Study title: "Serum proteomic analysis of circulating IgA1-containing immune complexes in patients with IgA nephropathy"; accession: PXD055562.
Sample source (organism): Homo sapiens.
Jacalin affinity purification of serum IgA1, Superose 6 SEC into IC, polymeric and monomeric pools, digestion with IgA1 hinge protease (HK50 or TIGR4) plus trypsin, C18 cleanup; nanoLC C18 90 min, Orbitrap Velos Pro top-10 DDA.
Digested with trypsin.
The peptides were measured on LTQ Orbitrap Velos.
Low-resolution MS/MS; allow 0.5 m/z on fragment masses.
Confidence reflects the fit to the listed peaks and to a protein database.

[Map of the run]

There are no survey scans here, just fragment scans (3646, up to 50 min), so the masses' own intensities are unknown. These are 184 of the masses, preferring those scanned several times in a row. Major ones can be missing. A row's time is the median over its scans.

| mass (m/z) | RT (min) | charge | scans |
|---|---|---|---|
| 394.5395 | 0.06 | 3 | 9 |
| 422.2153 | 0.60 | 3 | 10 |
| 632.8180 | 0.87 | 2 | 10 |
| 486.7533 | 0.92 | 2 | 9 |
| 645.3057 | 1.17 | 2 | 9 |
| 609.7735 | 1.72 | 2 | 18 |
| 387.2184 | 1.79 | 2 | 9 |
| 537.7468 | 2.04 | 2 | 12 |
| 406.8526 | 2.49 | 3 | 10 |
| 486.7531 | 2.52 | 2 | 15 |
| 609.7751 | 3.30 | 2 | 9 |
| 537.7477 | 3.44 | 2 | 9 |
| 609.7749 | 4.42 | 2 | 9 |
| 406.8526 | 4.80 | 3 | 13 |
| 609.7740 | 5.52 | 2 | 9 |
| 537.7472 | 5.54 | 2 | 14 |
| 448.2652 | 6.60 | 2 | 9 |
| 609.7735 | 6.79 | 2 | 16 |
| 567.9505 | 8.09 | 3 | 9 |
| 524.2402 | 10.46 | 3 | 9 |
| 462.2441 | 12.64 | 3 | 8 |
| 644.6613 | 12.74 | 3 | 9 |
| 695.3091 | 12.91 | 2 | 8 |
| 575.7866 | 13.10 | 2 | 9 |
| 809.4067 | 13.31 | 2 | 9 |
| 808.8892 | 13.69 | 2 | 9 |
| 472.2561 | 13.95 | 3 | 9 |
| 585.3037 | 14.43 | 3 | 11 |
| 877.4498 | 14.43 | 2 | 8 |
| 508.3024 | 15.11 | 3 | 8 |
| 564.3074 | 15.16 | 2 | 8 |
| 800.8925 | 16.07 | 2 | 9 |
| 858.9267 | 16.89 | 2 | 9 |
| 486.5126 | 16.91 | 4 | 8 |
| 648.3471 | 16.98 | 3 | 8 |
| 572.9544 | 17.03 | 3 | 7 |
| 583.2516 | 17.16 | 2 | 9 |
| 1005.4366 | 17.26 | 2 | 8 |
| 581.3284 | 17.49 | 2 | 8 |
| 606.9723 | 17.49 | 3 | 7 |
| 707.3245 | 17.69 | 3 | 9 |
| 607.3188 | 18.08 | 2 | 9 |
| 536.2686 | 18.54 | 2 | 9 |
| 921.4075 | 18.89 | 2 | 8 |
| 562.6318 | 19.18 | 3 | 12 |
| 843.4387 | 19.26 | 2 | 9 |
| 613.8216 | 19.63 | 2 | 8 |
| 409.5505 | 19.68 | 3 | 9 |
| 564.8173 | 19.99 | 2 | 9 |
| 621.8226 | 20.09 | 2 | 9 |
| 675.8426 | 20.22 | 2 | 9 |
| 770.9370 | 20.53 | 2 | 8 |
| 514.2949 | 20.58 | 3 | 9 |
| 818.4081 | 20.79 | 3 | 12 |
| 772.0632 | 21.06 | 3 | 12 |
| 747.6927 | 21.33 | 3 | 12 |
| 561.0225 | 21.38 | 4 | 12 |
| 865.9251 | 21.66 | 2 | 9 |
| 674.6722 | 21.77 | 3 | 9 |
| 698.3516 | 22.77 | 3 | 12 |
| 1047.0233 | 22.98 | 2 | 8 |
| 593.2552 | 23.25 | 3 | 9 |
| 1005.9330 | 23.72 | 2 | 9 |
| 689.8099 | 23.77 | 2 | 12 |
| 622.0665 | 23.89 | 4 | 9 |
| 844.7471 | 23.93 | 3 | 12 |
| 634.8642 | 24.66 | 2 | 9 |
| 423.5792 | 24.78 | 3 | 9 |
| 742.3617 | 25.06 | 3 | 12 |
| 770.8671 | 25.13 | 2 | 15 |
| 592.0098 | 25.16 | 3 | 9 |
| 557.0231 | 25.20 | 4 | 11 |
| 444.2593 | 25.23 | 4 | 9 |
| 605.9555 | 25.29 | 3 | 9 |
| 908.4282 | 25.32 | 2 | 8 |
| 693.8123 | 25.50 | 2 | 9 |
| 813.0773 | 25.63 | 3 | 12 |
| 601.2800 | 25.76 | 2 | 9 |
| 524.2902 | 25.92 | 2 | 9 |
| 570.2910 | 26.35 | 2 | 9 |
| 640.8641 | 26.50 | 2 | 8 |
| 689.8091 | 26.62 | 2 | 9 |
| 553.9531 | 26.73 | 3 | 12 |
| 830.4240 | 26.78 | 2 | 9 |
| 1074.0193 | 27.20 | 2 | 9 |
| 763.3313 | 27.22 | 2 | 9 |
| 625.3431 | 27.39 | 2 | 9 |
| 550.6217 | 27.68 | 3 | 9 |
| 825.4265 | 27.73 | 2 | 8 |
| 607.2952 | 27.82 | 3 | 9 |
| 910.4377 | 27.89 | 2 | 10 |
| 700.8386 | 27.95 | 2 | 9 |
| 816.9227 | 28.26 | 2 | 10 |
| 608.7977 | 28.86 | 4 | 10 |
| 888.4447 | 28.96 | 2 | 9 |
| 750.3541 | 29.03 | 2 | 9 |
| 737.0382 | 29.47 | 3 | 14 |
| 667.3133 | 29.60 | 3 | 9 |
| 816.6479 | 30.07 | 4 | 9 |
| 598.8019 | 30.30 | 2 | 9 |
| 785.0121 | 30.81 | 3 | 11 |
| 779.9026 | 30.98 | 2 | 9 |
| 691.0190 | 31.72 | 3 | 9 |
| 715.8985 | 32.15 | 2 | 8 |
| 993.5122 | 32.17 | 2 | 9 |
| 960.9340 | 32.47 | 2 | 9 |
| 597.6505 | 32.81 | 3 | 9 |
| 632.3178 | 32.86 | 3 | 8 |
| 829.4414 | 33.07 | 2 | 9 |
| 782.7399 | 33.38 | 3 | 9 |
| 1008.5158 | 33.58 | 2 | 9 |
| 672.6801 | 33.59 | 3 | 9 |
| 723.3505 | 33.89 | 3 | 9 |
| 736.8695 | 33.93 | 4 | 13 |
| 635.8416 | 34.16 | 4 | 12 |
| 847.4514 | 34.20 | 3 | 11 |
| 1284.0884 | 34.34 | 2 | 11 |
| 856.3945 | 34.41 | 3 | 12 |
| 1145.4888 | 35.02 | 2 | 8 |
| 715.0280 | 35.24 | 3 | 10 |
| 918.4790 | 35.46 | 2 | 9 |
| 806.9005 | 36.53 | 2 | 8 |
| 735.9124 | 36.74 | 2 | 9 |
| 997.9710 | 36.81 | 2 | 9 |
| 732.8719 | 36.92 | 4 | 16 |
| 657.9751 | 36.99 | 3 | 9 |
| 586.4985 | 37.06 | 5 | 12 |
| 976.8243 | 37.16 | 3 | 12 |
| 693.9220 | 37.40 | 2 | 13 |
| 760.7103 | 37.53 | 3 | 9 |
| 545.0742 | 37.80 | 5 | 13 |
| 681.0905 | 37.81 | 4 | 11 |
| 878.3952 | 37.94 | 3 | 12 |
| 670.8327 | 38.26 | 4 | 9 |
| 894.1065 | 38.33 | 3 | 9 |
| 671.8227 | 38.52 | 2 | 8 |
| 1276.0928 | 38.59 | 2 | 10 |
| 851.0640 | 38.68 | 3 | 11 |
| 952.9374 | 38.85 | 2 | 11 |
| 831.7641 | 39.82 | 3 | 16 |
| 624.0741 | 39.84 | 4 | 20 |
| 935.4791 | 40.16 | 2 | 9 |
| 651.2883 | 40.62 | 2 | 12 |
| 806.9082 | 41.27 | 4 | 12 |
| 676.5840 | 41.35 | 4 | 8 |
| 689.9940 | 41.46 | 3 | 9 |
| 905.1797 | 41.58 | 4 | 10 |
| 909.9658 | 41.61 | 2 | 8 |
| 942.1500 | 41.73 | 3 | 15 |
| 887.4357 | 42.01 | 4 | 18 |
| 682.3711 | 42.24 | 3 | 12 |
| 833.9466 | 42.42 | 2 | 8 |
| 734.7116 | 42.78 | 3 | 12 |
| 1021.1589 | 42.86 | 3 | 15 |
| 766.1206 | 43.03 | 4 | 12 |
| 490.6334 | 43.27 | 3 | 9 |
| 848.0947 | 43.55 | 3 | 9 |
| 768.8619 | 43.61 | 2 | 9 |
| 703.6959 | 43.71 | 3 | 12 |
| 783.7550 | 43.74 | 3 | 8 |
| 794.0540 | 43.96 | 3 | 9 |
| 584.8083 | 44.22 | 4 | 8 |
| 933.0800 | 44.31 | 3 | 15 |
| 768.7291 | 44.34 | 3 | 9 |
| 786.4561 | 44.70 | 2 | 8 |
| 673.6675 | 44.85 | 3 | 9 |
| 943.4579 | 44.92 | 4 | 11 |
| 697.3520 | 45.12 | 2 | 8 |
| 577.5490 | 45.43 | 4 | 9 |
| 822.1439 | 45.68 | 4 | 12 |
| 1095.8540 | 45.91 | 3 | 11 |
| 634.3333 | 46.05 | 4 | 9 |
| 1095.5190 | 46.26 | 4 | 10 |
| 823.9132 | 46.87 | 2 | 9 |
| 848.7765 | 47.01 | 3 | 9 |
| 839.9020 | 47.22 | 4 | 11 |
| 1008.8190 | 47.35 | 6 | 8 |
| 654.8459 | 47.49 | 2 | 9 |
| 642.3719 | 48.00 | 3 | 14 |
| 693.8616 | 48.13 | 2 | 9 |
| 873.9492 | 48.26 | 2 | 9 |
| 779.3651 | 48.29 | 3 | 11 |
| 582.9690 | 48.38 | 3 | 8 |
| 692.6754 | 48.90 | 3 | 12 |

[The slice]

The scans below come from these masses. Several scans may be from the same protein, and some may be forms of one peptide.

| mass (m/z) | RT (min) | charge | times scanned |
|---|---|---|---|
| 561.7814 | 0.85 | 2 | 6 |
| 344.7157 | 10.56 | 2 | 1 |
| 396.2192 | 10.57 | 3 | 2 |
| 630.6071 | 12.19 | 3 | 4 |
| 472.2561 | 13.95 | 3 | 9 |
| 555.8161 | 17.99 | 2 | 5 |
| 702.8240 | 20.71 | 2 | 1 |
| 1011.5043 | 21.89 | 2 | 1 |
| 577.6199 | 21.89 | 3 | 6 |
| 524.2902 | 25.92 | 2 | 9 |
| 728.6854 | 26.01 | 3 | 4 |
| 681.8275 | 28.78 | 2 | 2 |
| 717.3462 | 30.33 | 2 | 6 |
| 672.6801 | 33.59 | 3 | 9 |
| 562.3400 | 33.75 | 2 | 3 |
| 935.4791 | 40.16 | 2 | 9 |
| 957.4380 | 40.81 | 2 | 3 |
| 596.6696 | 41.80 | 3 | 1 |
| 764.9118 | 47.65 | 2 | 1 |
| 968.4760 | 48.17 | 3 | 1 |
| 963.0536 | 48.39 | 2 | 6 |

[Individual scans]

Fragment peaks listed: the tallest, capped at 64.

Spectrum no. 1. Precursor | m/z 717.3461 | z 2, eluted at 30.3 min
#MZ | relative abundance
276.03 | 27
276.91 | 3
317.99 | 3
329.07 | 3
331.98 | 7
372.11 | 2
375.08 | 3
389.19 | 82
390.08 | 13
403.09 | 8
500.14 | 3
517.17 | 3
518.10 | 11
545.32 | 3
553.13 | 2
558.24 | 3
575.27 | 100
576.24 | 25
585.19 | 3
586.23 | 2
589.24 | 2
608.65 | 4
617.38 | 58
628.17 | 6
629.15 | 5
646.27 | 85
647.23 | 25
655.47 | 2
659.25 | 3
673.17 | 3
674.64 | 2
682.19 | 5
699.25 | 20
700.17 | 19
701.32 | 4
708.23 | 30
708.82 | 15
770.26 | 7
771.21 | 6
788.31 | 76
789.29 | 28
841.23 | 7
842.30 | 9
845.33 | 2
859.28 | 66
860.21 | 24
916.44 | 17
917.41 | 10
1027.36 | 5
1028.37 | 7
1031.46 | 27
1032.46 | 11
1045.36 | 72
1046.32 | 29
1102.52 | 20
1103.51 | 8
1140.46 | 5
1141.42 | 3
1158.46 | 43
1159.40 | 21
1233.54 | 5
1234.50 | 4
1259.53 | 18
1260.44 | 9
Assignment: AEMADQAAAWLTR
Certainty: secure, 99%
Not ruled out: nothing close
Identified fragments: 276.03 [y2] | 331.98 [b3] | 372.11 [y3-NH3] | 375.08 [a4] | 389.19 [y3] | 390.08 [y3 isotope] | 403.09 [b4] | 500.14 [b5-H2O] | 518.10 [b5] | 558.24 [y4-NH3] | 575.27 [y4] | 576.24 [y4 isotope] | 617.38 [y11²⁺] | 628.17 [b6-H2O] | 646.27 [y5] | 647.23 [y5 isotope] | 699.25 [b7-H2O] | 708.23 [p-H2O²⁺] | 770.26 [b8-H2O] | 788.31 [y7 or b8] | 841.23 [b9-H2O] | 842.30 [b9-NH3] | 859.28 [b9] | 860.21 [b9 isotope] | 916.44 [y8] | 917.41 [y8 isotope] | 1027.36 [b10-H2O] | 1028.37 [b10-NH3] | 1031.46 [y9] | 1032.46 [y9 isotope] | 1045.36 [b10] | 1046.32 [b10 isotope] | 1102.52 [y10] | 1103.51 [y10 isotope] | 1140.46 [b11-H2O] | 1158.46 [b11] | 1159.40 [b11 isotope] | 1233.54 [y11] | 1234.50 [y11 isotope] | 1259.53 [b12] | 1260.44 [b12 isotope]

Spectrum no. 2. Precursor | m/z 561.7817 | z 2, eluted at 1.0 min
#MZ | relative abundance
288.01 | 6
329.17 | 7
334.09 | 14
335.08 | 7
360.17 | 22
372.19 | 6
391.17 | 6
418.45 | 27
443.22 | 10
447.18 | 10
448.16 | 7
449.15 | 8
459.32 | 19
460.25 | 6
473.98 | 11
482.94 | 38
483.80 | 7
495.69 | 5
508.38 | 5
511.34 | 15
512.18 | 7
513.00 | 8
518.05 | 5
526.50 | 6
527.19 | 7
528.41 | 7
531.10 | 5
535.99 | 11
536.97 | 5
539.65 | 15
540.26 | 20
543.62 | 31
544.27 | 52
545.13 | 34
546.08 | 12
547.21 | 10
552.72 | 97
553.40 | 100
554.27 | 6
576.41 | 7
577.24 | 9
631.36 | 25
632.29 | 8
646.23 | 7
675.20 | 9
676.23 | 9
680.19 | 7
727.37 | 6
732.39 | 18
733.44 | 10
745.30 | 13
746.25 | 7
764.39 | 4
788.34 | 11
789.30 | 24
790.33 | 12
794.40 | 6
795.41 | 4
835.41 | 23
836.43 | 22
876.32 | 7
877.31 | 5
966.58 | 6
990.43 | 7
Assignment: TGECTATVGKR
Certainty: secure, 99%
Not ruled out: nothing close
Identified fragments: 288.01 [b3] | 360.17 [y3] | 391.17 [b4] | 418.45 [y8²⁺] | 459.32 [y4] | 460.25 [y4 isotope] | 482.94 [y9²⁺] | 511.34 [y10²⁺] | 552.72 [p-H2O²⁺] | 631.36 [y6] | 632.29 [y6 isotope] | 646.23 [b7-H2O] | 732.39 [y7] | 733.44 [y7 isotope] | 745.30 [b8-H2O] | 746.25 [b8-H2O isotope] | 835.41 [y8]

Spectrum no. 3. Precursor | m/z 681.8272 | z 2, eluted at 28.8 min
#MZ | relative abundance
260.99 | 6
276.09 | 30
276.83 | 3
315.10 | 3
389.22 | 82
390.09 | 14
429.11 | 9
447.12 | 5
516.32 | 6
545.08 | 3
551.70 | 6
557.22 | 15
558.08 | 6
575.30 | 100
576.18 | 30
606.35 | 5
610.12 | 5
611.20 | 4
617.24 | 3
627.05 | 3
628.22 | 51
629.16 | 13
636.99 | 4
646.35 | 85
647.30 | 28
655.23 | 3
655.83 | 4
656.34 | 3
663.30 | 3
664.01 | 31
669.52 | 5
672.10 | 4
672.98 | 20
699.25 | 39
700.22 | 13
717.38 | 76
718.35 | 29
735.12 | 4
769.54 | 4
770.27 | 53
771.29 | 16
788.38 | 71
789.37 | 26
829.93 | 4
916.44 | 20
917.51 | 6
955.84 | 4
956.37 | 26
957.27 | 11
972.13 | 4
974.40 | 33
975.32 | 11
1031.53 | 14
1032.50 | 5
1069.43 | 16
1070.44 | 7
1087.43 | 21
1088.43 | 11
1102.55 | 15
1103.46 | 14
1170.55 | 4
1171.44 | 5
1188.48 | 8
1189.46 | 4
Against scan 1, the neutral mass is about 71.04 Da lighter. Recurring here: that scan's y2, y3, y4, y5, y8, y9, y10 and y11²⁺. Shifted by that mass: scan 1's b3 to 260.99 (b2 here), b5 to 447.12 (b4 here), b10 to 974.40 (b9 here), b11 to 1087.43 (b10 here), b12 to 1188.48 (b11 here).
Assignment: EMADQAAAWLTR
Certainty: secure, 99%
Not ruled out: nothing close
Identified fragments: 260.99 [b2] | 276.09 [y2] | 389.22 [y3] | 390.09 [y3 isotope] | 429.11 [b4-H2O] | 447.12 [b4] | 516.32 [y9²⁺] | 551.70 [y10²⁺] | 557.22 [b5-H2O] | 575.30 [y4] | 576.18 [y4 isotope] | 617.24 [y11²⁺] | 628.22 [b6-H2O] | 646.35 [y5] | 647.30 [y5 isotope] | 672.98 [p-H2O²⁺] | 699.25 [b7-H2O] | 717.38 [y6] | 718.35 [y6 isotope] | 770.27 [b8-H2O] | 788.38 [y7] | 789.37 [y7 isotope] | 916.44 [y8] | 917.51 [y8 isotope] | 956.37 [b9-H2O] | 957.27 [b9-H2O isotope] | 974.40 [b9] | 975.32 [b9 isotope] | 1031.53 [y9] | 1032.50 [y9 isotope] | 1069.43 [b10-H2O] | 1087.43 [b10] | 1088.43 [b10 isotope] | 1102.55 [y10] | 1170.55 [b11-H2O] | 1171.44 [b11-NH3] | 1188.48 [b11] | 1189.46 [b11 isotope]

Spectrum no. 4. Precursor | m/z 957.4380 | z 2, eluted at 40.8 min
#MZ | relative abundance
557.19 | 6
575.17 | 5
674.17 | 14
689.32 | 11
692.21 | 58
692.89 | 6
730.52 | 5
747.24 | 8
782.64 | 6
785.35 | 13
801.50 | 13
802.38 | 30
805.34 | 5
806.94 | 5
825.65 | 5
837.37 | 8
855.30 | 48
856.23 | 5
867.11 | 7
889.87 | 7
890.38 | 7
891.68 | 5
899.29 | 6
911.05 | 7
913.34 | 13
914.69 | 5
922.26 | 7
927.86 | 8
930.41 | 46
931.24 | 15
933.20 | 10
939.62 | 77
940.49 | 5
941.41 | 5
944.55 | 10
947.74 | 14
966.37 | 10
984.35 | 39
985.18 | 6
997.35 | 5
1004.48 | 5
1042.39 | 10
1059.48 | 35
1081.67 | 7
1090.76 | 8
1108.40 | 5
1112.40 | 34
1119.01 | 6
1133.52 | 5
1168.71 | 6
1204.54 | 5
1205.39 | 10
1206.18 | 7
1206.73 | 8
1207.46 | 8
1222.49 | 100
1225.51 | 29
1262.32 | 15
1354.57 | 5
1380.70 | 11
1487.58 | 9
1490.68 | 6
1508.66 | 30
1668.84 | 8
Assignment: AQLNDFLQEYGTQGCQV
Certainty: secure, 99%
Not ruled out: nothing close
Identified fragments: 674.17 [y7-H2O] | 689.32 [b6] | 692.21 [y7] | 785.35 [b7-NH3] | 802.38 [b7] | 837.37 [y8-H2O] | 855.30 [y8] | 856.23 [y8 isotope] | 913.34 [b8-NH3] | 930.41 [b8] | 931.24 [b8 isotope] | 966.37 [y9-H2O] | 984.35 [y9] | 985.18 [y9 isotope] | 1042.39 [b9-NH3] | 1059.48 [b9] | 1112.40 [y10] | 1204.54 [b10-H2O] | 1207.46 [y11-H2O] | 1222.49 [b10] | 1225.51 [y11] | 1354.57 [y12-H2O] | 1380.70 [b12] | 1487.58 [y13] | 1490.68 [b13-H2O] | 1508.66 [b13] | 1668.84 [b15]

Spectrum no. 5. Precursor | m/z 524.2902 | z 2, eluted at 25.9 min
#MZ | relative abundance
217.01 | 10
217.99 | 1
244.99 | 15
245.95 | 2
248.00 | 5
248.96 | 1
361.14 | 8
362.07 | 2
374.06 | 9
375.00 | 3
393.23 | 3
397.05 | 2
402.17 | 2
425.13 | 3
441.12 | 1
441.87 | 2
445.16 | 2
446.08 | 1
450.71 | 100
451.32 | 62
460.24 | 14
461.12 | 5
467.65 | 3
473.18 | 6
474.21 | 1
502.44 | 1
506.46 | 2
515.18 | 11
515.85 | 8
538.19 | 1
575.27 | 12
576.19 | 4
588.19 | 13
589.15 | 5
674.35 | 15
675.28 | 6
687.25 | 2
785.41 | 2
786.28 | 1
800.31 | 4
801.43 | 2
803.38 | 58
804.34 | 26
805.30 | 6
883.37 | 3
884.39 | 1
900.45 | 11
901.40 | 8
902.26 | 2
Assignment: FPEVDVLTK
Certainty: secure, 99%
Not ruled out: nothing close
Identified fragments: 217.01 [a2] | 244.99 [b2] | 248.00 [y2] | 361.14 [y3] | 362.07 [y3 isotope] | 374.06 [b3] | 375.00 [b3 isotope] | 402.17 [y7²⁺] | 450.71 [y8²⁺] | 460.24 [y4] | 461.12 [y4 isotope] | 473.18 [b4] | 474.21 [b4 isotope] | 515.18 [p-H2O²⁺] | 575.27 [y5] | 576.19 [y5 isotope] | 588.19 [b5] | 589.15 [b5 isotope] | 674.35 [y6] | 675.28 [y6 isotope] | 687.25 [b6] | 785.41 [y7-H2O] | 800.31 [b7] | 801.43 [b7 isotope] | 803.38 [y7] | 804.34 [y7 isotope] | 900.45 [y8] | 901.40 [b8] | 902.26 [b8 isotope]

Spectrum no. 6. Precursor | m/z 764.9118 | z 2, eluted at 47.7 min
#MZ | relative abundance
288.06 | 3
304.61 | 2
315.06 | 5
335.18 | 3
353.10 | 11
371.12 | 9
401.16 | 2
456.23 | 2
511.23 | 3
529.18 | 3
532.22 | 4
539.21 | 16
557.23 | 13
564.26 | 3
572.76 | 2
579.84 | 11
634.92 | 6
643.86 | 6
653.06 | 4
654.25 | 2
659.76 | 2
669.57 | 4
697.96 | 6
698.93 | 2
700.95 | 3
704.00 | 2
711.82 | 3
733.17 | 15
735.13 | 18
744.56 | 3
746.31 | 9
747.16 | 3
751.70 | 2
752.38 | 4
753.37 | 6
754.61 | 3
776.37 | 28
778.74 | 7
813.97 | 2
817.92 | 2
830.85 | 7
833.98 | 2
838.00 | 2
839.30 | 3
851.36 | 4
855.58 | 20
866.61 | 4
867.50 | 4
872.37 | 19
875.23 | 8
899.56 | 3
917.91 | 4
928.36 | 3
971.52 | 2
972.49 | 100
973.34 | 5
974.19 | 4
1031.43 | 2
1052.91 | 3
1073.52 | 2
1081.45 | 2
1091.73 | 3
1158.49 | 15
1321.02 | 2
Assignment: ELQWPVPDIYLR
Certainty: secure, 99%
Not ruled out: nothing close
Identified fragments: 288.06 [y2] | 353.10 [b3-H2O] | 371.12 [b3] | 529.18 [a4] | 539.21 [b4-H2O] | 557.23 [b4] | 564.26 [y4] | 579.84 [y9²⁺] | 643.86 [y10²⁺] | 654.25 [b5] | 753.37 [b6] | 776.37 [y6] | 972.49 [y8] | 973.34 [y8 isotope] | 1158.49 [y9]

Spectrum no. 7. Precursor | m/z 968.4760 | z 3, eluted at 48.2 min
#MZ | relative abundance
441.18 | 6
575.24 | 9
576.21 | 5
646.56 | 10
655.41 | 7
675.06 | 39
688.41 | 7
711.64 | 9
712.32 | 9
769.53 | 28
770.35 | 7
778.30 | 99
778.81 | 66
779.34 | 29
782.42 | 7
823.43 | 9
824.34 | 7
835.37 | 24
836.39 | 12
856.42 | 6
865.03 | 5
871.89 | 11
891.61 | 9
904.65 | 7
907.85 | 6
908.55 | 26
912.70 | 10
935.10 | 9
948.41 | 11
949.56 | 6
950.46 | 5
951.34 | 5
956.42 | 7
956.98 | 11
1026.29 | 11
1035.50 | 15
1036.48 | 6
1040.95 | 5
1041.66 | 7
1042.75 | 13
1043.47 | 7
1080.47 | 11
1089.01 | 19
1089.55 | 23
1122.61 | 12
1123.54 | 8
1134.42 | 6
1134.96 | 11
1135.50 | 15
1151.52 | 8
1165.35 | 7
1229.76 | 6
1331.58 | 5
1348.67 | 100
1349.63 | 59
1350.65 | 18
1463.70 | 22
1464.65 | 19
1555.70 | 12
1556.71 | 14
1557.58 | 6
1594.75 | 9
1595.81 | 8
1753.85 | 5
Assignment: PQSKPLGDWAAGTMDPESSIFIEDAIK
Certainty: secure, 99%
Not ruled out: nothing close
Identified fragments: 441.18 [b4] | 575.24 [y5] | 655.41 [b13²⁺] | 675.06 [y12²⁺] | 688.41 [y6] | 712.32 [b14-NH3²⁺ or b14-H2O²⁺] | 769.53 [b15-H2O²⁺] | 778.30 [b15²⁺] | 823.43 [b8] | 835.37 [y7] | 836.39 [y7 isotope] | 891.61 [b17²⁺] | 912.70 [y17²⁺] | 935.10 [b18²⁺] | 948.41 [y8 or y18²⁺] | 1035.50 [y9] | 1036.48 [y9 isotope] | 1040.95 [y19²⁺] | 1080.47 [b10] | 1089.55 [y20-H2O²⁺] | 1122.61 [y10] | 1134.42 [b11-NH3] | 1151.52 [b11] | 1229.76 [b23²⁺] | 1331.58 [y12-NH3] | 1348.67 [y12] | 1349.63 [y12 isotope] | 1463.70 [y13] | 1464.65 [y13 isotope] | 1555.70 [b15] | 1556.71 [b15 isotope] | 1594.75 [y14] | 1595.81 [y14 isotope]

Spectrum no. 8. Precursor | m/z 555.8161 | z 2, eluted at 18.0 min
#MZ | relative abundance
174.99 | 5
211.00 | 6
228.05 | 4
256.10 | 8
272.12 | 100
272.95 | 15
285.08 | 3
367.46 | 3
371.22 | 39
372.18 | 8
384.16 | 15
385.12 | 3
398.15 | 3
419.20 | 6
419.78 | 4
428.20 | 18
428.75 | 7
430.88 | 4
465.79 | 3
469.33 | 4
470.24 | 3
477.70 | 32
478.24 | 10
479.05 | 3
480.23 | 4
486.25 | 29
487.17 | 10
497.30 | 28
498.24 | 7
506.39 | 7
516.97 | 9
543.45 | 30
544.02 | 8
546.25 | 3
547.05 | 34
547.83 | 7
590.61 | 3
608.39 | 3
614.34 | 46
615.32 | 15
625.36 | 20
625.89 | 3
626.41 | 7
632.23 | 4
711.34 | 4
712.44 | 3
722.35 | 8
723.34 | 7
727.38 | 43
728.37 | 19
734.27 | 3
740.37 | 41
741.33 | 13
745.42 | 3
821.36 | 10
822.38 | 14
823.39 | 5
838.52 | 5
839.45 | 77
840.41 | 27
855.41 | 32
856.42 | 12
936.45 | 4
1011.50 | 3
Assignment: VGVQLQDVPR
Certainty: secure, 99%
Not ruled out: nothing close
Identified fragments: 174.99 [y1] | 256.10 [b3] | 272.12 [y2] | 371.22 [y3] | 372.18 [y3 isotope] | 384.16 [b4] | 385.12 [b4 isotope] | 428.20 [y7²⁺] | 477.70 [y8²⁺] | 480.23 [b5-NH3] | 486.25 [y4] | 487.17 [y4 isotope] | 497.30 [b5] | 498.24 [b5 isotope] | 506.39 [y9²⁺] | 547.05 [p-H2O²⁺] | 608.39 [b6-NH3] | 614.34 [y5] | 615.32 [y5 isotope] | 625.36 [b6] | 722.35 [b7-H2O] | 727.38 [y6] | 728.37 [y6 isotope] | 740.37 [b7] | 741.33 [b7 isotope] | 821.36 [b8-H2O] | 822.38 [b8-NH3] | 823.39 [b8-NH3 isotope] | 839.45 [b8] | 840.41 [b8 isotope] | 855.41 [y7] | 856.42 [y7 isotope] | 936.45 [b9] | 1011.50 [y9]

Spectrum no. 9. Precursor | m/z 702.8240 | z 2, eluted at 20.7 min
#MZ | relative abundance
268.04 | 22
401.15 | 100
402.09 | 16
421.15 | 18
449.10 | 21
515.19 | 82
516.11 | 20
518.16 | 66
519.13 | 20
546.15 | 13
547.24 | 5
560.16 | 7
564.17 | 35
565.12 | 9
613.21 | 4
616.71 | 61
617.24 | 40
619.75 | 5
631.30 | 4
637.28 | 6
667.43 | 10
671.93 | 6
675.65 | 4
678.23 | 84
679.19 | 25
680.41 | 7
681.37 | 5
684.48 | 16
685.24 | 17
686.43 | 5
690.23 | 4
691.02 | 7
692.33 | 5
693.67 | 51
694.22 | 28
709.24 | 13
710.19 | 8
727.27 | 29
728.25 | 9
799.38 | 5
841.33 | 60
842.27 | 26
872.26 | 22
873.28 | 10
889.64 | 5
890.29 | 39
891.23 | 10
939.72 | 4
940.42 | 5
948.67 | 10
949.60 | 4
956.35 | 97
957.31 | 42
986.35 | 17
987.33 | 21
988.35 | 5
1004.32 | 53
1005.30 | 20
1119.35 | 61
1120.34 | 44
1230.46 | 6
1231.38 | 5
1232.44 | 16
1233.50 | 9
Assignment: ATLYDYYNPER
Certainty: secure, 99%
Not ruled out: nothing close
Identified fragments: 268.04 [b3-H2O] | 401.15 [y3] | 402.09 [y3 isotope] | 421.15 [a4 or y6²⁺] | 449.10 [b4] | 515.19 [y4] | 516.11 [y4 isotope] | 546.15 [b5-H2O] | 547.24 [b5-H2O isotope] | 560.16 [y8²⁺] | 564.17 [b5] | 565.12 [b5 isotope] | 616.71 [y9²⁺] | 667.43 [y10²⁺] | 678.23 [y5] | 679.19 [y5 isotope] | 693.67 [p-H2O²⁺] | 709.24 [b6-H2O] | 710.19 [b6-H2O isotope] | 727.27 [b6] | 728.25 [b6 isotope] | 841.33 [y6] | 842.27 [y6 isotope] | 872.26 [b7-H2O] | 873.28 [b7-H2O isotope] | 890.29 [b7] | 891.23 [b7 isotope] | 956.35 [y7] | 957.31 [y7 isotope] | 986.35 [b8-H2O] | 987.33 [b8-NH3] | 988.35 [b8-NH3 isotope] | 1004.32 [b8] | 1005.30 [b8 isotope] | 1119.35 [y8] | 1120.34 [y8 isotope] | 1230.46 [b10] | 1231.38 [b10 isotope] | 1232.44 [y9] | 1233.50 [y9 isotope]

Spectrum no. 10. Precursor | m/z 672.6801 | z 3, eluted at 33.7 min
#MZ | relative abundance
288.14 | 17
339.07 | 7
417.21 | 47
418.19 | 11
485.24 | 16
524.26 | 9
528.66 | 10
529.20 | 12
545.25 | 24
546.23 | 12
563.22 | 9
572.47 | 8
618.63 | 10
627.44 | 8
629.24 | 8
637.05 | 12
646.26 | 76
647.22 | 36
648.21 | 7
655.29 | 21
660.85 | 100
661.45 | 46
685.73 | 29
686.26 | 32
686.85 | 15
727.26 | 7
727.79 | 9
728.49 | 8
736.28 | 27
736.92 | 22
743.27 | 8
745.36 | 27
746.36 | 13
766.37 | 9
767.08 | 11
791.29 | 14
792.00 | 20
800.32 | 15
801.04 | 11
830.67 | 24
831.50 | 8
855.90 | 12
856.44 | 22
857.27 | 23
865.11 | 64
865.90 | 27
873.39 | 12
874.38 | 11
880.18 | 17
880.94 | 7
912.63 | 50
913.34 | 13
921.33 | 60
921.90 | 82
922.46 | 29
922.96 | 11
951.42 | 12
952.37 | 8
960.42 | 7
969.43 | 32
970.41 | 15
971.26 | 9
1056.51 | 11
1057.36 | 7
Assignment: EQVQEELLSSQVTQELR
Certainty: secure, 99%
Not ruled out: nothing close
Identified fragments: 288.14 [y2] | 339.07 [b3-H2O] | 417.21 [y3] | 418.19 [y3 isotope] | 485.24 [b4 or b8²⁺] | 524.26 [y9²⁺] | 529.20 [b9²⁺] | 545.25 [y4] | 563.22 [b10-H2O²⁺] | 627.44 [b11-H2O²⁺] | 629.24 [y5-NH3] | 646.26 [y5] | 647.22 [y5 isotope] | 686.26 [b12²⁺] | 728.49 [y6-NH3] | 736.28 [b13²⁺] | 743.27 [b6] | 745.36 [y6] | 746.36 [y6 isotope] | 766.37 [y13²⁺] | 800.32 [b14²⁺] | 830.67 [y14²⁺] | 855.90 [b15-H2O²⁺] | 856.44 [b7 or y7-NH3] | 865.11 [b15²⁺] | 873.39 [y7] | 880.18 [y15²⁺] | 912.63 [b16-H2O²⁺] | 921.90 [b16²⁺] | 951.42 [b8-H2O] | 952.37 [b8-H2O isotope] | 960.42 [y8] | 969.43 [b8] | 970.41 [b8 isotope] | 1056.51 [b9] | 1057.36 [b9 isotope]

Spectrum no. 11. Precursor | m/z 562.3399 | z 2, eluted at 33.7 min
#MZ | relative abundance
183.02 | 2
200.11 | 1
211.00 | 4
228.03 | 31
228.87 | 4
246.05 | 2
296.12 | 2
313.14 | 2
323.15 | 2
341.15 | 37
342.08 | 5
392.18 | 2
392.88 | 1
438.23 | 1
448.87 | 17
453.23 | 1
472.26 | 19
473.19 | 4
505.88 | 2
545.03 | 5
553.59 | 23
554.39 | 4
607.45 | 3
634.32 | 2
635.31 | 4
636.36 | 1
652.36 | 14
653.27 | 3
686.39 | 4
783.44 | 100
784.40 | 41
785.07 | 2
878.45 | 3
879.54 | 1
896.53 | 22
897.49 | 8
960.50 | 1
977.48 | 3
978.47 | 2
Assignment: LNLPTLPEVK
Certainty: secure, 99%
Not ruled out: nothing close
Identified fragments: 200.11 [a2] | 211.00 [b2-NH3] | 228.03 [b2] | 313.14 [a3] | 323.15 [b3-H2O] | 341.15 [b3] | 392.18 [y7²⁺] | 438.23 [b4] | 448.87 [y8²⁺] | 472.26 [y4] | 473.19 [y4 isotope] | 553.59 [p-H2O²⁺] | 634.32 [b6-H2O] | 635.31 [b6-NH3] | 636.36 [b6-NH3 isotope] | 652.36 [b6] | 653.27 [b6 isotope] | 686.39 [y6] | 783.44 [y7] | 784.40 [y7 isotope] | 896.53 [y8] | 897.49 [y8 isotope] | 977.48 [b9] | 978.47 [b9 isotope]

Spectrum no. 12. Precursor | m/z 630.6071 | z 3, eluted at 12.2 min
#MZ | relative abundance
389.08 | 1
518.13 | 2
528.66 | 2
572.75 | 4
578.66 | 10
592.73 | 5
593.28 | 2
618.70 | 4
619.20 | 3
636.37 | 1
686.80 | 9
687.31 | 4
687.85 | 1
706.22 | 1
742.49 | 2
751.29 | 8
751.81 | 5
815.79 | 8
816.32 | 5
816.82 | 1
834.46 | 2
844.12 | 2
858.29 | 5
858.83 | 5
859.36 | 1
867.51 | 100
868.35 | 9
Assignment: GVCEETSGAYEKTDTDGK
Certainty: secure, 99%
Not ruled out: nothing close
Identified fragments: 389.08 [b4] | 528.66 [y9²⁺] | 578.66 [y16³⁺] | 592.73 [y11²⁺] | 618.70 [b12-H2O²⁺] | 686.80 [y13²⁺] | 706.22 [b7] | 751.29 [y14²⁺] | 815.79 [y15²⁺] | 858.29 [y16-H2O²⁺] | 867.51 [y16²⁺]

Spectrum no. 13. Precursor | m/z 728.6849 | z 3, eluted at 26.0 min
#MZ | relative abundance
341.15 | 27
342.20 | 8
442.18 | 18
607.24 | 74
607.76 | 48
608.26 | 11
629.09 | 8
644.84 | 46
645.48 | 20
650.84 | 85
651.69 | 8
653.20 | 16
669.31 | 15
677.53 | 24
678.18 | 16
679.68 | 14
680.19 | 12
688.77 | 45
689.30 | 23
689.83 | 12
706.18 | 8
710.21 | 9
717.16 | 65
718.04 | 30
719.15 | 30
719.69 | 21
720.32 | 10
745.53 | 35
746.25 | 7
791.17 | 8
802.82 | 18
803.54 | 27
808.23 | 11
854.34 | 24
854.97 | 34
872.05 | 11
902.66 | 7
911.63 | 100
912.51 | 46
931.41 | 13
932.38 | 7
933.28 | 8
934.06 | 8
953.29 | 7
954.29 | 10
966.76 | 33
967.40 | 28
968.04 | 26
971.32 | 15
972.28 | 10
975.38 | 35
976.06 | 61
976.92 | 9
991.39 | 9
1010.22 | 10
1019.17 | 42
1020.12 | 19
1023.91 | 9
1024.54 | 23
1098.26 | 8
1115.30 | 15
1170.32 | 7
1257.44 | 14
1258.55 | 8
Assignment: FSQNCDIYPGKDFVQPPTK
Certainty: secure, 99%
Not ruled out: nothing close
Identified fragments: 442.18 [y4] | 607.24 [y11²⁺] | 650.84 [y17³⁺] | 669.31 [y6] | 678.18 [b6-NH3] | 688.77 [y12²⁺] | 745.53 [y13²⁺] | 791.17 [b7-NH3] | 802.82 [y14²⁺] | 808.23 [b7 or b14²⁺] | 854.34 [y15²⁺] | 872.05 [b15²⁺] | 902.66 [y16-H2O²⁺] | 911.63 [y16²⁺] | 931.41 [y8] | 932.38 [y8 isotope] | 953.29 [b8-H2O] | 954.29 [b8-NH3] | 971.32 [b8] | 972.28 [b8 isotope] | 975.38 [y17²⁺] | 1019.17 [y18²⁺]

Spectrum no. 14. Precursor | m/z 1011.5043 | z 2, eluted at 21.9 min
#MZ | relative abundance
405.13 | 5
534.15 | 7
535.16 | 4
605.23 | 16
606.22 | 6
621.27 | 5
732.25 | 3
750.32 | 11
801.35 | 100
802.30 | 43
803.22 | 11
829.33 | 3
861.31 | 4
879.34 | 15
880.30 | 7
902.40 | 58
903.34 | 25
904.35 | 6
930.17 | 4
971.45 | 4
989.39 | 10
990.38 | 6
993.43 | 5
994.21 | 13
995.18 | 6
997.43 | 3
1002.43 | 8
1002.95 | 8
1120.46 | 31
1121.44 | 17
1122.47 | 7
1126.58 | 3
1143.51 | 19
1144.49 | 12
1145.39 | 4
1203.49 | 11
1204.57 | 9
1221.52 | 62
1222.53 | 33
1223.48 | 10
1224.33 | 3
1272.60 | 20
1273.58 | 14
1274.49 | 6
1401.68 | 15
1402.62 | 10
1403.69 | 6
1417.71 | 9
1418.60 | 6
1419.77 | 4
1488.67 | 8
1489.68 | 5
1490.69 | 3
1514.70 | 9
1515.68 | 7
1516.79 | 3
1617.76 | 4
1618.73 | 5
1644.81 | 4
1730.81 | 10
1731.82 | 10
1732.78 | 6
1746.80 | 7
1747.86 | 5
Assignment: YKSELEEQLTPVAEETR
Certainty: secure, 99%
Not ruled out: nothing close
Identified fragments: 405.13 [y3] | 534.15 [y4] | 605.23 [y5] | 606.22 [y5 isotope] | 621.27 [b5] | 732.25 [b6-H2O] | 750.32 [b6] | 801.35 [y7] | 802.30 [y7 isotope] | 861.31 [b7-H2O] | 879.34 [b7] | 880.30 [b7 isotope] | 902.40 [y8] | 903.34 [y8 isotope] | 989.39 [b8-H2O] | 997.43 [y9-H2O] | 1002.43 [p-H2O²⁺] | 1120.46 [b9] | 1121.44 [b9 isotope] | 1126.58 [y10-NH3] | 1143.51 [y10] | 1144.49 [y10 isotope] | 1203.49 [b10-H2O] | 1204.57 [b10-H2O isotope] | 1221.52 [b10] | 1222.53 [b10 isotope] | 1272.60 [y11] | 1273.58 [y11 isotope] | 1401.68 [y12] | 1402.62 [y12 isotope] | 1417.71 [b12] | 1418.60 [b12 isotope] | 1488.67 [b13] | 1489.68 [b13 isotope] | 1514.70 [y13] | 1515.68 [y13 isotope] | 1617.76 [b14] | 1730.81 [y15] | 1731.82 [y15 isotope] | 1746.80 [b15] | 1747.86 [b15 isotope]

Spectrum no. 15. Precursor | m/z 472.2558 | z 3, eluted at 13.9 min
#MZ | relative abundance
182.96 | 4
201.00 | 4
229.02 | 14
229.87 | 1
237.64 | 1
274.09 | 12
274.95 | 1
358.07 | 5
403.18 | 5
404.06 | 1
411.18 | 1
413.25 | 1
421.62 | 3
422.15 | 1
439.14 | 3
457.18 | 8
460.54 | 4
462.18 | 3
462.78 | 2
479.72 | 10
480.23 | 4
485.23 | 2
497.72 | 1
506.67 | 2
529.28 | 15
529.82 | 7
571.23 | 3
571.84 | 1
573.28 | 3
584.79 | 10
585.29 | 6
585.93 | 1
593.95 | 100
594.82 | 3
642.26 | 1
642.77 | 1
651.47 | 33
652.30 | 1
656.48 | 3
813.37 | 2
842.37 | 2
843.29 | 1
Assignment: LDEVKEQVAEVR
Certainty: secure, 99%
Not ruled out: nothing close
Identified fragments: 201.00 [a2] | 229.02 [b2] | 274.09 [y2] | 358.07 [b3] | 403.18 [y3] | 404.06 [y3 isotope] | 421.62 [b7²⁺] | 439.14 [b4-H2O] | 457.18 [b4] | 462.18 [b8-H2O²⁺] | 479.72 [y8²⁺] | 529.28 [y9²⁺] | 571.23 [b10²⁺] | 573.28 [y5] | 584.79 [y10-H2O²⁺] | 585.29 [b5] | 593.95 [y10²⁺] | 651.47 [y11²⁺] | 842.37 [b7] | 843.29 [b7 isotope]

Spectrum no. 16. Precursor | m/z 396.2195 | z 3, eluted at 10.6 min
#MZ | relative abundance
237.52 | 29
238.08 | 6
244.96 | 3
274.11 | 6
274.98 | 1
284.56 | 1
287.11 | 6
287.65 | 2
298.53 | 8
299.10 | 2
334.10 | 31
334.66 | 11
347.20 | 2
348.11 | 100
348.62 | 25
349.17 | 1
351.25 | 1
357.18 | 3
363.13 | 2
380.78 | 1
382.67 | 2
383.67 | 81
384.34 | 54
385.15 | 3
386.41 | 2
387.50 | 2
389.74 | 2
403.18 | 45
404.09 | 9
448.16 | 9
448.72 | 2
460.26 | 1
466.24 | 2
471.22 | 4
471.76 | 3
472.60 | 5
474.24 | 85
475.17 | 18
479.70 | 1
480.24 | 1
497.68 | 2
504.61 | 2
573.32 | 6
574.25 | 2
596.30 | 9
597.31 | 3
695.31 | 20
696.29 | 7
Compared with scan 15, this peptide measures about 228.11 Da lighter. Shared peaks include scan 15's y2, y3 and y5.
Assignment: EVKEQVAEVR
Certainty: secure, 99%
Not ruled out: nothing close
Identified fragments: 237.52 [y4²⁺] | 274.11 [y2] | 287.11 [y5²⁺] | 348.11 [b6-H2O²⁺] | 383.67 [b7-H2O²⁺] | 403.18 [y3] | 404.09 [y3 isotope] | 448.16 [b8-H2O²⁺] | 474.24 [y4] | 475.17 [y4 isotope] | 573.32 [y5] | 574.25 [y5 isotope] | 596.30 [b5-H2O] | 597.31 [b5-H2O isotope] | 695.31 [b6-H2O] | 696.29 [b6-H2O isotope]

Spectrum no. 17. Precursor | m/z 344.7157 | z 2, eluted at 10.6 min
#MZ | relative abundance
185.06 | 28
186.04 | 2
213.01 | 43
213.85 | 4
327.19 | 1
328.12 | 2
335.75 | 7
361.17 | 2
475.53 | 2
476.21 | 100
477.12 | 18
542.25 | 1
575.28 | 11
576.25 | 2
Assignment: LATALSL
Certainty: uncertain, 45%
Not ruled out: nothing close
Identified fragments: 185.06 [b2] | 335.75 [p-H2O²⁺] | 575.28 [y6] | 576.25 [y6 isotope]

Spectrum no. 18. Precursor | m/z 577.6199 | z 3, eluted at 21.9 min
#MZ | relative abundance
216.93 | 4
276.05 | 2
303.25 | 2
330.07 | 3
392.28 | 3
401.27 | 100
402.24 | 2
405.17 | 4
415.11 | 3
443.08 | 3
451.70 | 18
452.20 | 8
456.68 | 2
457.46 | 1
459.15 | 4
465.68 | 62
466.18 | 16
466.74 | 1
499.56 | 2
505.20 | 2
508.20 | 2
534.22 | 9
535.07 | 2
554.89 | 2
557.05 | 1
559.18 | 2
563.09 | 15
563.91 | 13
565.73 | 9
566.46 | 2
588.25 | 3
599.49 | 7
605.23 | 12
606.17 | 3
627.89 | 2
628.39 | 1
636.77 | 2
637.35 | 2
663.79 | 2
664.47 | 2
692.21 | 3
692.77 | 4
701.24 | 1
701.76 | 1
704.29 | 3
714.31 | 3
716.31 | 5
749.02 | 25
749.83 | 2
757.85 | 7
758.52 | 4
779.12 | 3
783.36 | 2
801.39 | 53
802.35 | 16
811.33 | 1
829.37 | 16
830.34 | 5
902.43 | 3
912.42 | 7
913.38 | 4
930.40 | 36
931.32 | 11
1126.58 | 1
Against scan 14, this peptide measures about 291.16 Da lighter. Recurring here: that scan's y3, y4, y5, y7 and y8. Shifted by that mass: scan 14's b5 to 330.07 (b3 here), b6 to 459.15 (b4 here), b9 to 829.37 (b7 here), b10 to 930.40 (b8 here), b12 to 1126.58 (b10 here).
Assignment: SELEEQLTPVAEETR
Certainty: secure, 99%
Not ruled out: nothing close
Identified fragments: 216.93 [b2] | 276.05 [y2] | 330.07 [b3] | 392.28 [y7-H2O²⁺] | 401.27 [y7²⁺] | 405.17 [y3] | 415.11 [b7²⁺] | 451.70 [y8²⁺] | 456.68 [b8-H2O²⁺] | 459.15 [b4] | 465.68 [b8²⁺] | 505.20 [b9-H2O²⁺] | 534.22 [y4] | 535.07 [y4 isotope] | 554.89 [b10-H2O²⁺] | 599.49 [b11²⁺] | 605.23 [y5] | 606.17 [y5 isotope] | 704.29 [y6] | 716.31 [b6] | 749.02 [y13-H2O²⁺] | 757.85 [y13²⁺] | 801.39 [y7] | 802.35 [y7 isotope] | 829.37 [b7] | 830.34 [b7 isotope] | 902.43 [y8] | 912.42 [b8-H2O] | 930.40 [b8] | 931.32 [b8 isotope] | 1126.58 [b10]

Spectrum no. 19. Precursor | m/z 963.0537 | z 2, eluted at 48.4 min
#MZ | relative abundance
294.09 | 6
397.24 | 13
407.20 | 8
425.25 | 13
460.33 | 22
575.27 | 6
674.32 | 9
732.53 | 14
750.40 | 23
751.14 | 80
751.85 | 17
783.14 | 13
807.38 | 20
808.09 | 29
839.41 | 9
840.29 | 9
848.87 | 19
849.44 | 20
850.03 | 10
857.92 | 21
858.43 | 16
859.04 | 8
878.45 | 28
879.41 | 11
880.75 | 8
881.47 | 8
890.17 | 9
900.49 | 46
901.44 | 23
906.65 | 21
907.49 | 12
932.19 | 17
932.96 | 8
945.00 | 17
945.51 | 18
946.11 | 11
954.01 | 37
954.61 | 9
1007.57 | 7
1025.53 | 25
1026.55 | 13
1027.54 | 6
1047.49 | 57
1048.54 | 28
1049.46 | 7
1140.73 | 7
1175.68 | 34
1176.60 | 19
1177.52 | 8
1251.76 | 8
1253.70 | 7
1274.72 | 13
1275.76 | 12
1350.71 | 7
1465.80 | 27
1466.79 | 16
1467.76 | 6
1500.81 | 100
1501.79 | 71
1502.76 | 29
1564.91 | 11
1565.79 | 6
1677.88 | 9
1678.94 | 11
Against scan 5, this peptide measures about 877.53 Da heavier. Recurring here: that scan's y4, y5, y6 and y8. Shifted by that mass: scan 5's b3 to 1251.76 (b11 here), b4 to 1350.71 (b12 here), b5 to 1465.80 (b13 here), b6 to 1564.91 (b14 here), b7 to 1677.88 (b15 here).
Assignment: LPTLPEVKFPEVDVLTK
Certainty: secure, 99%
Not ruled out: nothing close
Identified fragments: 294.09 [b3-H2O] | 397.24 [a4] | 407.20 [b4-H2O] | 425.25 [b4] | 460.33 [y4] | 575.27 [y5] | 674.32 [y6] | 732.53 [b7-H2O] | 750.40 [b7] | 751.14 [y13²⁺] | 783.14 [b14²⁺] | 807.38 [y14²⁺] | 839.41 [b15²⁺] | 857.92 [y15²⁺] | 878.45 [b8] | 879.41 [b8 isotope] | 890.17 [b16²⁺] | 900.49 [y8] | 901.44 [y8 isotope] | 906.65 [y16²⁺] | 954.01 [p-H2O²⁺] | 1007.57 [b9-H2O] | 1025.53 [b9] | 1026.55 [b9 isotope] | 1047.49 [y9] | 1048.54 [y9 isotope] | 1175.68 [y10] | 1176.60 [y10 isotope] | 1251.76 [b11] | 1274.72 [y11] | 1275.76 [y11 isotope] | 1350.71 [b12] | 1465.80 [b13] | 1466.79 [b13 isotope] | 1500.81 [y13] | 1501.79 [y13 isotope] | 1564.91 [b14] | 1565.79 [b14 isotope] | 1677.88 [b15] | 1678.94 [b15 isotope]

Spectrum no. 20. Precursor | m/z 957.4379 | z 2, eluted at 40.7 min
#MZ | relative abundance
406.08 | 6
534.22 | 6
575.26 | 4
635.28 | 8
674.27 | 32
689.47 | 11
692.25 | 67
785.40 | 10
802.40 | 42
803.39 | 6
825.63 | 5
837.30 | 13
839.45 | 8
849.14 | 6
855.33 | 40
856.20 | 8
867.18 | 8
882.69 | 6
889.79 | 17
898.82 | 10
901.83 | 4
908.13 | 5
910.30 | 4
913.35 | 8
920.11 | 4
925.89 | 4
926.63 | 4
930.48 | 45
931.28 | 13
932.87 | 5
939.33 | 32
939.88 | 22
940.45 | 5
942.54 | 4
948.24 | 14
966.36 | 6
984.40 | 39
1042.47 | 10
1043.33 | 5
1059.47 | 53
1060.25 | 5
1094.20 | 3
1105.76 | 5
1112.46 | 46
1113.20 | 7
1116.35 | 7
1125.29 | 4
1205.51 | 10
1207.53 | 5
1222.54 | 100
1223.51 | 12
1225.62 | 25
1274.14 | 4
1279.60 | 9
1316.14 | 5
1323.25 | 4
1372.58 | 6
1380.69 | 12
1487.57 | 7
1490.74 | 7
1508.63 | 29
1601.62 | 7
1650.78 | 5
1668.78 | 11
Same precursor as scan 4 and at about the same time. Recurring here: scan 4's b13, b15, y7, y8, y9, y10, y11 and y13.
Assignment: AQLNDFLQEYGTQGCQV
Certainty: secure, 99%
Not ruled out: nothing close
Identified fragments: 406.08 [y4] | 534.22 [y5] | 635.28 [y6] | 674.27 [y7-H2O] | 689.47 [b6] | 692.25 [y7] | 785.40 [b7-NH3] | 802.40 [b7] | 803.39 [b7 isotope] | 837.30 [y8-H2O] | 855.33 [y8] | 856.20 [y8 isotope] | 913.35 [b8-NH3] | 930.48 [b8] | 931.28 [b8 isotope] | 948.24 [p-H2O²⁺] | 966.36 [y9-H2O] | 984.40 [y9] | 1042.47 [b9-NH3] | 1043.33 [b9-NH3 isotope] | 1059.47 [b9] | 1112.46 [y10] | 1205.51 [b10-NH3] | 1207.53 [y11-H2O] | 1222.54 [b10] | 1223.51 [b10 isotope] | 1225.62 [y11] | 1279.60 [b11] | 1372.58 [y12] | 1380.69 [b12] | 1487.57 [y13] | 1490.74 [b13-H2O] | 1508.63 [b13] | 1601.62 [y14] | 1650.78 [b15-H2O] | 1668.78 [b15]

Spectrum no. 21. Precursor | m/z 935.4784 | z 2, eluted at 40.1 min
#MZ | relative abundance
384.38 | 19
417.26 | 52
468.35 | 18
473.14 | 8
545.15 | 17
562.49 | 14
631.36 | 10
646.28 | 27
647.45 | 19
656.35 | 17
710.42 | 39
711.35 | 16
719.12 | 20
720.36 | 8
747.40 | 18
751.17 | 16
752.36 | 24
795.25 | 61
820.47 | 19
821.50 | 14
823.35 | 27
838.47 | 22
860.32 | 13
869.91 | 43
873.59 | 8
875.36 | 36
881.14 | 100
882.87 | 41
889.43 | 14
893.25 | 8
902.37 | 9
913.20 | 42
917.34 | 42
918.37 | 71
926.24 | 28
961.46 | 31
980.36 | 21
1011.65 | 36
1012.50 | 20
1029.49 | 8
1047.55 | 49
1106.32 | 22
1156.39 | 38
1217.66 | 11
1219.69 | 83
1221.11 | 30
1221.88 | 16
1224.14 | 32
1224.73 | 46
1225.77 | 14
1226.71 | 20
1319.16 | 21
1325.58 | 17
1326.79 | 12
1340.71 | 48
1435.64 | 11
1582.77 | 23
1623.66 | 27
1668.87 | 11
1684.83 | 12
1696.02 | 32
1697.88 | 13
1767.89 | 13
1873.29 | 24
Assignment: unknown

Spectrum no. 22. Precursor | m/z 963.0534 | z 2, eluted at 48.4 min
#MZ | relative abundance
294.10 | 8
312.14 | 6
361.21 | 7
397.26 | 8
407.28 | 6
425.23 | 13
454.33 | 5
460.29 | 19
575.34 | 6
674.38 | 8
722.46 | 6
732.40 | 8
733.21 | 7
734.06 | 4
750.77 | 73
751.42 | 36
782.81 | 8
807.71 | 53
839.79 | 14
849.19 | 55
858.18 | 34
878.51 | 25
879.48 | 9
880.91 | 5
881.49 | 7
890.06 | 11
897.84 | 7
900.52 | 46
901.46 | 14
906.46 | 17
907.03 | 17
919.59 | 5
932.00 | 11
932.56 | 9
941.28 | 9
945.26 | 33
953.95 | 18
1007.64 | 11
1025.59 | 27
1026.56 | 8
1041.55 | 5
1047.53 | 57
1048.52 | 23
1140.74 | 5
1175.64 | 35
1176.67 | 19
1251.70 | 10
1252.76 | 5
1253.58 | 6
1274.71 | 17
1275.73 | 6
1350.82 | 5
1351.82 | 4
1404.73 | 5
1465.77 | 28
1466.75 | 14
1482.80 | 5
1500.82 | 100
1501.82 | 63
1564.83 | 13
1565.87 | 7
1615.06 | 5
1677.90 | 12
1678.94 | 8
The same precursor as scan 19 and at about the same time. Recurring here: that scan's y9, y10, y11, y13, y13²⁺, y14²⁺, y15²⁺ and y16²⁺.
Assignment: LPTLPEVKFPEVDVLTK
Certainty: secure, 99%
Not ruled out: nothing close
Identified fragments: 294.10 [b3-H2O] | 312.14 [b3] | 361.21 [y3] | 397.26 [a4] | 407.28 [b4-H2O] | 425.23 [b4] | 460.29 [y4] | 575.34 [y5] | 674.38 [y6] | 722.46 [a7] | 732.40 [b7-H2O] | 750.77 [y13²⁺] | 807.71 [y14²⁺] | 849.19 [y15-H2O²⁺] | 858.18 [y15²⁺] | 878.51 [b8] | 879.48 [b8 isotope] | 890.06 [b16²⁺] | 900.52 [y8] | 901.46 [y8 isotope] | 906.46 [y16²⁺] | 953.95 [p-H2O²⁺] | 1007.64 [b9-H2O] | 1025.59 [b9] | 1026.56 [b9 isotope] | 1047.53 [y9] | 1048.52 [y9 isotope] | 1175.64 [y10] | 1176.67 [y10 isotope] | 1251.70 [b11] | 1252.76 [b11 isotope] | 1274.71 [y11] | 1275.73 [y11 isotope] | 1350.82 [b12] | 1351.82 [b12 isotope] | 1465.77 [b13] | 1466.75 [b13 isotope] | 1482.80 [y13-H2O] | 1500.82 [y13] | 1501.82 [y13 isotope] | 1564.83 [b14] | 1565.87 [b14 isotope] | 1677.90 [b15] | 1678.94 [b15 isotope]

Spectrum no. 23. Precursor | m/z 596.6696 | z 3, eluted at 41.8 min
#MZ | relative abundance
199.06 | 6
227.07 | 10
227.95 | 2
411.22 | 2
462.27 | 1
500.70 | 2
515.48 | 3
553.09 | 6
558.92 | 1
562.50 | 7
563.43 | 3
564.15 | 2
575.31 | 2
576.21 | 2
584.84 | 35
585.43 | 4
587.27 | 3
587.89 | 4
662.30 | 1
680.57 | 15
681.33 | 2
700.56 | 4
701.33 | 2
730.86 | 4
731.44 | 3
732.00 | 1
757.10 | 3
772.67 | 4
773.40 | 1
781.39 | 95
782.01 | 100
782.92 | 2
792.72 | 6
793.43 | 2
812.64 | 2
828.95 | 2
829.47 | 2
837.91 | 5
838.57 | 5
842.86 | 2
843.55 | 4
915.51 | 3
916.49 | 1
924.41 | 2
Assignment: IITTPPLKDFSLWEK
Certainty: secure, 99%
Not ruled out: nothing close
Identified fragments: 199.06 [a2] | 227.07 [b2] | 411.22 [b4-H2O] | 575.31 [y4] | 680.57 [y11²⁺] | 730.86 [y12²⁺] | 757.10 [b13²⁺] | 781.39 [y13²⁺] | 837.91 [y14²⁺] | 924.41 [y7]

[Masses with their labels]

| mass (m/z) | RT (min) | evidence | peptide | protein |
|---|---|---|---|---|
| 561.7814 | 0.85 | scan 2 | TGECTATVGKR | KNG1 |
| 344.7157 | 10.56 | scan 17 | LATALSL (only a guess) | APOB (or a close relative), if the peptide is right |
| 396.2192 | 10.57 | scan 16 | EVKEQVAEVR | APOE |
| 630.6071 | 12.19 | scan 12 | GVCEETSGAYEKTDTDGK | AMBP |
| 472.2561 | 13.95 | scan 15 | LDEVKEQVAEVR | APOE |
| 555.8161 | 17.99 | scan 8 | VGVQLQDVPR | C4B (or a close relative) |
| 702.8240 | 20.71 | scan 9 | ATLYDYYNPER | C4B (or a close relative) |
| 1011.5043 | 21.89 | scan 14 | YKSELEEQLTPVAEETR | APOE |
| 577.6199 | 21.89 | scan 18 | SELEEQLTPVAEETR | APOE |
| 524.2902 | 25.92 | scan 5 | FPEVDVLTK | APOB |
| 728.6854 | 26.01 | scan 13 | FSQNCDIYPGKDFVQPPTK | KNG1 |
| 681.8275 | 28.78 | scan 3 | EMADQAAAWLTR | C4B |
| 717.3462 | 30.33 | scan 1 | AEMADQAAAWLTR | C4B |
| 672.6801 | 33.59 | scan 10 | EQVQEELLSSQVTQELR | APOE |
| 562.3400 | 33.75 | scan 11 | LNLPTLPEVK | APOB |
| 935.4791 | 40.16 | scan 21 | unknown | - |
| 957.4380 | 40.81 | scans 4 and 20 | AQLNDFLQEYGTQGCQV | C4B (or a close relative) |
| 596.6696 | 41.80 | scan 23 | IITTPPLKDFSLWEK | APOB |
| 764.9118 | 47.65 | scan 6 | ELQWPVPDIYLR | APOB |
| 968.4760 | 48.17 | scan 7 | PQSKPLGDWAAGTMDPESSIFIEDAIK | APOL1 |
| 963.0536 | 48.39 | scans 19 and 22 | LPTLPEVKFPEVDVLTK | APOB |

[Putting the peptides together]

- Scans 1, 3, 4, 8, 9 and 20: 5 peptides of Complement C4-B (C4B, P0C0L5). These scans cover residues 39-48, 1279-1291, 1554-1564 and 1728-1744 of its 1744 residues. 3 of the peptides could also come from a close relative.
- Scans 2 and 13: 2 peptides of Kininogen-1 (KNG1, P01042). These scans cover residues 104-114 and 244-262 of its 644 residues.
- Scans 5, 6, 11, 19, 22 and 23: 5 peptides of Apolipoprotein B-100 (APOB, P04114). These scans cover residues 2683-2694, 3141-3155 and 3781-3799 of its 4563 residues. Scan 17 may belong here too.
- Scans 10, 14, 15, 16 and 18: 5 peptides of Apolipoprotein E (APOE, P02649). These scans cover residues 63-79, 92-108 and 247-258 of its 317 residues.